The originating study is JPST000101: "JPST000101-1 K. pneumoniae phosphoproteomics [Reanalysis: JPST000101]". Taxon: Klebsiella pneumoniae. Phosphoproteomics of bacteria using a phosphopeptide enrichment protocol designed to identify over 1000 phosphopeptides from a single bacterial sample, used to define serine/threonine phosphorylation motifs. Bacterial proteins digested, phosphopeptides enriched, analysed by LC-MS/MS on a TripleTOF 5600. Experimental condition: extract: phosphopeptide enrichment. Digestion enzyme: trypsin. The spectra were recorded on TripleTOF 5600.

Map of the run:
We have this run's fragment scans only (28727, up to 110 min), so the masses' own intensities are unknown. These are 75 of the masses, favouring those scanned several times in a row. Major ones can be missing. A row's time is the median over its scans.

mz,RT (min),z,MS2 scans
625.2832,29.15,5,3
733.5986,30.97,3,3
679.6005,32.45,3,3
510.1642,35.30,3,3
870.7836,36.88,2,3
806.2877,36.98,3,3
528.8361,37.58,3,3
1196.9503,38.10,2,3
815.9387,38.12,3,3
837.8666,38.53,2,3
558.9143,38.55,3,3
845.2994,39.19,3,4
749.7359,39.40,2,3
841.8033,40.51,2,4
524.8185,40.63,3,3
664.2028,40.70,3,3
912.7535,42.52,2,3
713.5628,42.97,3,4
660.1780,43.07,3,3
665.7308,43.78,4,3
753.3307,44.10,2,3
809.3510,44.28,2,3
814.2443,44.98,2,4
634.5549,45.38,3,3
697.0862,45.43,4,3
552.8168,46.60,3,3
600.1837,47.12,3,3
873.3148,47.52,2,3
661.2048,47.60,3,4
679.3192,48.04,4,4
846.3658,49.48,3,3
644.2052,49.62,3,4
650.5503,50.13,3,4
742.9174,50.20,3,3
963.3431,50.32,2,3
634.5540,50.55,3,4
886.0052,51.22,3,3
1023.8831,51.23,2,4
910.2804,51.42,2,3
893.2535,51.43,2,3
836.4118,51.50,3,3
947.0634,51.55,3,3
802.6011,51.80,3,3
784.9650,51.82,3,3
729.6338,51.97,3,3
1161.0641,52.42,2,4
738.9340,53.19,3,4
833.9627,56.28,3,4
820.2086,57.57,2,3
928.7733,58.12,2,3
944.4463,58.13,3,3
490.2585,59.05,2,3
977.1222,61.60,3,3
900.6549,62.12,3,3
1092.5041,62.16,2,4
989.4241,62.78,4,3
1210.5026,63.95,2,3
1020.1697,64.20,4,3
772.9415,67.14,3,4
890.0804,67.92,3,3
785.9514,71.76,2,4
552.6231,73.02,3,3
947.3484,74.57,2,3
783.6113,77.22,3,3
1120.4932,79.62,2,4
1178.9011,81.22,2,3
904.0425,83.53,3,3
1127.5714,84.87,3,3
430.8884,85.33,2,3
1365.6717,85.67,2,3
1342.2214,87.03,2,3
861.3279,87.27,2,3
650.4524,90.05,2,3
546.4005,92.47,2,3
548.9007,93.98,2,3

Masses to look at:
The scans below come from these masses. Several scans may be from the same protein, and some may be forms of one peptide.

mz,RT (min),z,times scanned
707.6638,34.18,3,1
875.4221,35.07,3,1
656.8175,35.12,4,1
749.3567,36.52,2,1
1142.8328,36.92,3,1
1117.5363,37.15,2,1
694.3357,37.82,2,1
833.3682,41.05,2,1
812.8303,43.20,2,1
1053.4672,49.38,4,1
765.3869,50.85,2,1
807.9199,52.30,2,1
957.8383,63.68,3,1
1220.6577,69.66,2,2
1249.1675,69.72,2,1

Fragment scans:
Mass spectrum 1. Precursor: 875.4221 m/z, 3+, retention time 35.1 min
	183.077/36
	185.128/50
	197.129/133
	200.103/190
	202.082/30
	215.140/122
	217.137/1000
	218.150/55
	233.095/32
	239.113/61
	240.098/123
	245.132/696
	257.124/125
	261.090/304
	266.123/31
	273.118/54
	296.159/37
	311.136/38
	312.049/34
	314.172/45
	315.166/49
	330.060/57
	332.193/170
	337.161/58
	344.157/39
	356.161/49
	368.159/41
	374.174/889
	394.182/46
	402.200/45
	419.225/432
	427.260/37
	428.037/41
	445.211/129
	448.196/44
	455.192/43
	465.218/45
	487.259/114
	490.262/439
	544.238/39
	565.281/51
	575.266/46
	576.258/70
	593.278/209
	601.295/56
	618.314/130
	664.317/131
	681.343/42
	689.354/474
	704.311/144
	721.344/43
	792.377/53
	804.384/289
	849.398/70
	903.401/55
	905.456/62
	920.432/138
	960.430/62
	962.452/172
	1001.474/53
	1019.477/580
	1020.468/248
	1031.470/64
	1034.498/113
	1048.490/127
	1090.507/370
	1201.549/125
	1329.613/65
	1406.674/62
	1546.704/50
Sequence: LMEIAQQQHAQQQAGSADAQASNAK
Reliability: 0.99
Competing matches: none found
From: Chaperone protein DnaK (dnaK, A6T4F4)
Interpreted peaks: 185.128 internal IA; 200.103 internal AQ; 202.082 internal SN; 217.137 a2; 218.150 y2; 233.095 internal ME-28; 245.132 b2; 257.124 internal QQ; 261.090 internal ME; 266.123 internal QH; 273.118 internal ASN; 296.159 internal EIA-18; 314.172 internal EIA; 315.166 y3-17; 332.193 y3; 337.161 internal QHA; 344.157 internal QAGS; 356.161 b3-18; 374.174 b3; 394.182 y8-17^2; 402.200 y4-17; 419.225 y4; 445.211 internal MEIA; 465.218 internal QQHA; 487.259 b4; 490.262 y5; 601.295 y6-17; 618.314 y6; 689.354 y7; 804.384 y8; 962.452 y10; 1001.474 y11-18; 1019.477 y11; 1090.507 y12; 1201.549 y13-17; 1329.613 y14-17; 1406.674 b12

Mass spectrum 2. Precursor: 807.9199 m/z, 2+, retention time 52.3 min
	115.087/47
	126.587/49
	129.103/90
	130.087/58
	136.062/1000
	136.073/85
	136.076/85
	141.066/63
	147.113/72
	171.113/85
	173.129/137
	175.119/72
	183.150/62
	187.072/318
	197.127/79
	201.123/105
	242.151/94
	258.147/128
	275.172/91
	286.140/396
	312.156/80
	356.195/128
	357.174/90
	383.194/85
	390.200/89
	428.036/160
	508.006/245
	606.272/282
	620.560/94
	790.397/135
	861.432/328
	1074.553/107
Sequence: GEVAALNVAALSEDQK
Reliability: 0.99
Competing matches: none found
From: Leucine--tRNA ligase (leuS, A6T6A3)
Interpreted peaks: 129.103 y1-18; 130.087 y1-17; 147.113 y1; 171.113 internal VA; 173.129 internal LS-28; 187.072 b2; 201.123 internal LS; 242.151 internal VAA; 258.147 a3; 275.172 y2; 286.140 b3; 356.195 internal NVAA; 357.174 b4; 390.200 y3; 606.272 y5; 790.397 y7; 861.432 y8; 1074.553 y10

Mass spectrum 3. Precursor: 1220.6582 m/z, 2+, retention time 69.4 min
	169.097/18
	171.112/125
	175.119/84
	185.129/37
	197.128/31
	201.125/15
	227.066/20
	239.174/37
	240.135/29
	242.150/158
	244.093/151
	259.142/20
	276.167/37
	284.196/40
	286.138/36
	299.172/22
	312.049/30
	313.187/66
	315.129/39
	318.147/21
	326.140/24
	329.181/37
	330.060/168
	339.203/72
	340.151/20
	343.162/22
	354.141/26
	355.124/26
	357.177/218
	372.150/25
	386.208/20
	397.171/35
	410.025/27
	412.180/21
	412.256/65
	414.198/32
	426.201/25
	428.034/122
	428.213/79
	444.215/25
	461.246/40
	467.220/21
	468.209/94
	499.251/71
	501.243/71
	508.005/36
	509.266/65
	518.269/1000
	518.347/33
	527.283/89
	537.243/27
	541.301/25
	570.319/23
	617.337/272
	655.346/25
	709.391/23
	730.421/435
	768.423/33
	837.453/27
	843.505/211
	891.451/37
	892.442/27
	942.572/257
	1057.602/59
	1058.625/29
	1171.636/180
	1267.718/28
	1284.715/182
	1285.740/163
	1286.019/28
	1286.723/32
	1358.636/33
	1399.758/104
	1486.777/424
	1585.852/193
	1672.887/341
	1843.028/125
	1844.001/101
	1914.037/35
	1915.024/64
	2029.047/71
Sequence: VALQDAGLSVSDINDVILVGGQTR
Reliability: 0.99
Competing matches: none found
From: Chaperone protein DnaK (dnaK, A6T4F4)
Interpreted peaks: 171.112 b2; 175.119 y1; 185.129 internal AL; 201.125 internal LS; 242.150 internal LQ; 244.093 internal QD; 259.142 y2-17; 276.167 y2; 284.196 b3; 313.187 internal ALQ; 315.129 internal QDA; 329.181 internal AGLS; 343.162 internal DIN; 357.177 internal LQD; 372.150 internal QDAG; 412.256 b4; 428.213 internal ALQD; 444.215 y4-17; 461.246 y4; 501.243 y5-17; 509.266 b5-18; 518.269 y5; 527.283 b5; 617.337 y6; 655.346 b7; 730.421 y7; 768.423 b8; 837.453 b9-18; 843.505 y8; 942.572 y9; 1057.602 y10; 1171.636 y11; 1267.718 y12-17; 1284.715 y12; 1399.758 y13; 1486.777 y14; 1585.852 y15; 1672.887 y16; 1914.037 y19; 2029.047 y20

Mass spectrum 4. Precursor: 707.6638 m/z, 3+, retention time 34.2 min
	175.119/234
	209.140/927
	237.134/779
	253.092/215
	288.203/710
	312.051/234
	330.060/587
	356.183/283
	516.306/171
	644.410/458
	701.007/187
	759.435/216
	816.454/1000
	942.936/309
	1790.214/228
Sequence: HVHDENNEC[+57.0215]GIGDKVEIR
Reliability: 0.90
Competing matches: none found
From: Small ribosomal subunit protein uS17 (rpsQ, A6TEW3)
Interpreted peaks: 175.119 y1; 209.140 a2; 237.134 b2; 253.092 internal HD; 288.203 y2; 356.183 b3-18; 644.410 y5; 759.435 y6; 816.454 y7; 942.936 y16^2

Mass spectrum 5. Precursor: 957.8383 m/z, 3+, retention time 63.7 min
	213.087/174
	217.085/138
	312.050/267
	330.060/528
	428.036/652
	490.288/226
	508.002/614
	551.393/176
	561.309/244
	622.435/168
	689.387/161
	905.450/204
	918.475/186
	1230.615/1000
Sequence: YGLNIKPVILAADGSEPDLSEQALTEK
Reliability: 0.60
Competing matches: none found
From: Leucine--tRNA ligase (leuS, A6T6A3), if the peptide is right
Interpreted peaks: 213.087 internal PD; 490.288 y4; 561.309 b5; 689.387 b6; 905.450 y8; 918.475 b18-18^2; 1230.615 y11

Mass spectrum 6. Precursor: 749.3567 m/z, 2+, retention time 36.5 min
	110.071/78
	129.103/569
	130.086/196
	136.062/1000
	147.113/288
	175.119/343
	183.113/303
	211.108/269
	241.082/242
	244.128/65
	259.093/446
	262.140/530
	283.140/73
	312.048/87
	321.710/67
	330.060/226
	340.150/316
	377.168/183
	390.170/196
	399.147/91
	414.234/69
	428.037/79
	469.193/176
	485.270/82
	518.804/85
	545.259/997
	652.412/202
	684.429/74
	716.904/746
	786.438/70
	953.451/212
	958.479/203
Sequence: [-17.0265]-QVEEAGDKLPADDK
Reliability: 0.99
Competing matches: none found
From: Chaperone protein DnaK (dnaK, A6T4F4)
Interpreted peaks: 129.103 y1-18; 130.086 y1-17; 147.113 y1; 183.113 a2; 211.108 b2; 241.082 internal EE-18; 244.128 y2-18; 259.093 internal EE; 262.140 y2; 340.150 b3; 377.168 y3; 414.234 internal GDKL; 469.193 b4; 545.259 y5; 786.438 y7; 953.451 b9; 958.479 y9

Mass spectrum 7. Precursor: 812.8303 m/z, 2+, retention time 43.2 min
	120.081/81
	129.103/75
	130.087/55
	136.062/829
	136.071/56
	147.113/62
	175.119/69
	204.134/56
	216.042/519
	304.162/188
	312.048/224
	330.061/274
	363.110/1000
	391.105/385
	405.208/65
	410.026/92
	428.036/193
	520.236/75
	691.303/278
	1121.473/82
Sequence: Y[+79.9663]FIDESVGNDSNGK
Reliability: 0.98
Competing matches: none found
From: Putative glycosyltransferase (arnC, A0A024GWH3)
Interpreted peaks: 120.081 immonium F; 129.103 y1-18; 130.087 y1-17; 147.113 y1; 204.134 y2; 216.042 a1; 363.110 a2; 391.105 b2; 405.208 y4; 520.236 y5; 691.303 y7; 1121.473 y11

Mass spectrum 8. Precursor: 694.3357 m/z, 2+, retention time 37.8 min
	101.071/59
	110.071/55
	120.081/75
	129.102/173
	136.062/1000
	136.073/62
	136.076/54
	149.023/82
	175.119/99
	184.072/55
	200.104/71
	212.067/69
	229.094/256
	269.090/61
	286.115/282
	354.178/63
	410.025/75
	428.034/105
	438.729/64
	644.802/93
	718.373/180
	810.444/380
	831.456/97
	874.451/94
Sequence: NNGIDPQVM[+15.9949]VER
Reliability: 0.90
Competing matches: none found
From: Leucine--tRNA ligase (leuS, A6T6A3)
Interpreted peaks: 101.071 immonium Q; 175.119 y1; 212.067 b2-17; 229.094 b2; 269.090 b3-17; 286.115 b3; 810.444 y7-64; 874.451 y7

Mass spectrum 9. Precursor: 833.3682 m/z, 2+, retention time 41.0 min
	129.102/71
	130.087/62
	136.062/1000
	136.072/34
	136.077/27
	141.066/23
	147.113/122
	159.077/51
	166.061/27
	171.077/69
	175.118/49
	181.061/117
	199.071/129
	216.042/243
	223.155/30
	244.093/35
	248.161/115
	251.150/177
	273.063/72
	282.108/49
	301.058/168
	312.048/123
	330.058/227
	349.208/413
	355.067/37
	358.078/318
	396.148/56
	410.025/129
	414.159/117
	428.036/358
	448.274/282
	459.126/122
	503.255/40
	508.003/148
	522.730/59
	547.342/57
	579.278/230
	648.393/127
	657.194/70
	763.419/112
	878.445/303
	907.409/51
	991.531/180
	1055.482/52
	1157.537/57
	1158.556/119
Sequence: ES[+79.9663]TGGYIDDTVVTTK
Reliability: 0.45
Competing matches: EST[+79.9663]GGYIDDTVVTTK - 0.35; ESTGGY[+79.9663]IDDTVVTTK - 0.15
From: Osmotically-inducible protein Y (IE986_25400, A0A927DFJ6)
Interpreted peaks for the first candidate: 129.102 y1-18; 130.087 y1-17; 136.077 immonium Y; 147.113 y1; 199.071 b2-98; 248.161 y2; 349.208 y3; 414.159 b5-98; 448.274 y4; 547.342 y5; 648.393 y6; 657.194 b6-18; 763.419 y7; 878.445 y8; 991.531 y9

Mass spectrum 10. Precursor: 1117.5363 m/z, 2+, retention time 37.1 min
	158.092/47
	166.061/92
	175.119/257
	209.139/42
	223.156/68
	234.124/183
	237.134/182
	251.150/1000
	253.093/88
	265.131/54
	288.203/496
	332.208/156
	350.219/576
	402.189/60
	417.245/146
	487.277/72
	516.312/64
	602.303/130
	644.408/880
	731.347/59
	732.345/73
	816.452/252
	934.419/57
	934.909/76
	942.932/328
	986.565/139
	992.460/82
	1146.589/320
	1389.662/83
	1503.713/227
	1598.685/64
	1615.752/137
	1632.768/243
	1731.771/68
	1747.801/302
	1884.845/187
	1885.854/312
Against scan 4, this peptide measures about 113.09 Da heavier. The peaks in common include scan 4's y1, y2, y5, y7 and y16^2. Shifted by that mass: scan 4's b2 to 350.219 (b3 here).
Sequence: LHVHDENNEC[+57.0215]GIGDKVEIR
Reliability: 0.99
Competing matches: none found
From: Small ribosomal subunit protein uS17 (rpsQ, A6TEW3)
Interpreted peaks: 158.092 y1-17; 175.119 y1; 209.139 internal HV-28; 223.156 a2; 237.134 internal HV; 251.150 b2; 253.093 internal HD; 288.203 y2; 332.208 b3-18; 350.219 b3; 417.245 y3; 487.277 b4; 516.312 y4; 602.303 b5; 644.408 y5; 731.347 b6; 816.452 y7; 934.419 y16-17^2; 942.932 y16^2; 986.565 y9; 992.460 y17^2; 1146.589 y10; 1389.662 y12; 1503.713 y13; 1632.768 y14; 1747.801 y15; 1884.845 y16; 1885.854 y16 M+1

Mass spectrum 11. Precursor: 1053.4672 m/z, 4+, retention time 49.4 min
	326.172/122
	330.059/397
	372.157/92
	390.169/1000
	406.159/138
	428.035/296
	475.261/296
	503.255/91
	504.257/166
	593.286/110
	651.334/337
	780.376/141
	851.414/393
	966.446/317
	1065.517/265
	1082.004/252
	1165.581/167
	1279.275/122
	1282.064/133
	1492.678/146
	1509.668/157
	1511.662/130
Sequence: LM[+15.9949]EIAQQQHAQQQAGSADAQAS[+79.9663]NAKDDDVVDAEFEEVK
Reliability: 0.45
Competing matches: LM[+15.9949]EIAQQQHAQQQAGS[+79.9663]ADAQASNAKDDDVVDAEFEEVK - 0.45
From: Chaperone protein DnaK (dnaK, A6T4F4)
Interpreted peaks for the first candidate: 326.172 y5^2; 372.157 b3-18; 390.169 b3; 406.159 internal EFE; 475.261 a4; 503.255 b4; 651.334 y5; 780.376 y6; 851.414 y7; 966.446 y8; 1065.517 y9; 1282.064 y25-98^2; 1509.668 y13

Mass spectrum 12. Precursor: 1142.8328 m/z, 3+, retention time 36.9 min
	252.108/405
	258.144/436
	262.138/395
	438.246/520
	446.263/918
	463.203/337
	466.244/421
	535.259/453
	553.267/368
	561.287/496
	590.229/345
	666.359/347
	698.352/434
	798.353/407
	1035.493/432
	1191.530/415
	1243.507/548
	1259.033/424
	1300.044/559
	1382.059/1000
Sequence: LTNHSLYLYGHC[+57.0215]AEGDC[+57.0215]REDEHAHDAVEK
Reliability: 0.90
Competing matches: none found
From: Ferric uptake regulation protein (fur, A6T6C8)
Interpreted peaks: 252.108 internal NH; 258.144 y2-18; 438.246 a4; 446.263 y4; 466.244 b4; 561.287 y5; 666.359 b6; 698.352 y6; 798.353 y13^2; 1035.493 y9

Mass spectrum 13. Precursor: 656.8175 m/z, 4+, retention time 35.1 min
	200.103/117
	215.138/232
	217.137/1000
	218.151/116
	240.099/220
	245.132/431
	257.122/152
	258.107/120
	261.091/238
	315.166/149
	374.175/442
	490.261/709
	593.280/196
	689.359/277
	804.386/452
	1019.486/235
Same neutral mass as scan 1, in a different charge state and at about the same time. Shared peaks include that scan's b2, b3, y2, y5, y7, y8 and y11.
Sequence: LMEIAQQQHAQQQAGSADAQASNAK
Reliability: 0.90
Competing matches: none found
From: Chaperone protein DnaK (dnaK, A6T4F4)
Interpreted peaks: 200.103 internal AQ; 217.137 a2; 218.151 y2; 245.132 b2; 257.122 internal QQ; 258.107 internal ADA; 261.091 internal ME; 315.166 y3-17; 374.175 b3; 490.261 y5; 689.359 y7; 804.386 y8; 1019.486 y11

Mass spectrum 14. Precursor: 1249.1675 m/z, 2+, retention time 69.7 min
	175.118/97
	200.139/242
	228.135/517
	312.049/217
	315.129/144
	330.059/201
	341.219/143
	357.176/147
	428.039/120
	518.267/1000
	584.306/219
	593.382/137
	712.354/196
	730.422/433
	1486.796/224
Sequence: [+57.0215]-VALQDAGLSVSDINDVILVGGQTR
Reliability: 0.40
Competing matches: none found
From: Chaperone protein DnaK (dnaK, A6T4F4), if the peptide is right
Interpreted peaks: 175.118 y1; 200.139 a2; 228.135 b2; 315.129 internal QDA; 341.219 b3; 357.176 internal LQD; 518.267 y5; 584.306 b5; 712.354 b7; 730.422 y7; 1486.796 y14

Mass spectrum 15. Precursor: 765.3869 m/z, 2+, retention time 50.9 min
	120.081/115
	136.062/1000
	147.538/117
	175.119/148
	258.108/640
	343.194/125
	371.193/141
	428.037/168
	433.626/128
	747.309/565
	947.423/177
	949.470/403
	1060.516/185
Sequence: AADLVLTVPC[+57.0215]GEER
Reliability: 0.90
Competing matches: none found
From: SIS domain-containing protein (IE978_18405, A0A927E1C3)
Interpreted peaks: 175.119 y1; 258.108 b3; 371.193 b4; 747.309 y6; 947.423 y8; 1060.516 y9

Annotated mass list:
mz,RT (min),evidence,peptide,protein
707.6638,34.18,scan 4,HVHDENNEC[+57.0215]GIGDKVEIR,rpsQ
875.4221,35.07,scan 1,LMEIAQQQHAQQQAGSADAQASNAK,dnaK
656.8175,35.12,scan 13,LMEIAQQQHAQQQAGSADAQASNAK,dnaK
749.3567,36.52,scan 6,[-17.0265]-QVEEAGDKLPADDK,dnaK
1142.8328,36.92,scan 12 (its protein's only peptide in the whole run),LTNHSLYLYGHC[+57.0215]AEGDC[+57.0215]REDEHAHDAVEK,fur (rests on one peptide)
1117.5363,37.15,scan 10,LHVHDENNEC[+57.0215]GIGDKVEIR,rpsQ
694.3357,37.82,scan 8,NNGIDPQVM[+15.9949]VER,leuS
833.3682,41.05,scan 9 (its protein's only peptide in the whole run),ES[+79.9663]TGGYIDDTVVTTK (site uncertain),Osmotically-inducible protein Y (A0A927DFJ6) (rests on one peptide)
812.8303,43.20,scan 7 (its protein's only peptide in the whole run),Y[+79.9663]FIDESVGNDSNGK,arnC (rests on one peptide)
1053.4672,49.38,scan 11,LM[+15.9949]EIAQQQHAQQQAGSADAQAS[+79.9663]NAKDDDVVDAEFEEVK (site uncertain),dnaK
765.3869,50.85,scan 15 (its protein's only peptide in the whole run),AADLVLTVPC[+57.0215]GEER,SIS domain-containing protein (A0A927E1C3) (rests on one peptide)
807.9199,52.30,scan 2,GEVAALNVAALSEDQK,leuS
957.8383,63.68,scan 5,YGLNIKPVILAADGSEPDLSEQALTEK (uncertain),"leuS, if the peptide is right"
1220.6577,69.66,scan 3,VALQDAGLSVSDINDVILVGGQTR,dnaK
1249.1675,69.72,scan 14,[+57.0215]-VALQDAGLSVSDINDVILVGGQTR (only a guess),"dnaK, if the peptide is right"

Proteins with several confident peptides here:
- Scans 1, 3, 6, 11 and 13: 4 peptides of Chaperone protein DnaK (dnaK, A6T4F4). These scans cover residues 322-345, 549-562 and 598-635 of its 638 residues. Scan 14 may belong here too.
- Scans 2 and 8: 2 peptides of Leucine--tRNA ligase (leuS, A6T6A3). These scans cover residues 625-636 and 684-699 of its 860 residues. Scan 5 may belong here too.
- Scans 4 and 10: 2 peptides of Small ribosomal subunit protein uS17 (rpsQ, A6TEW3). These scans cover residues 44-62 of its 84 residues.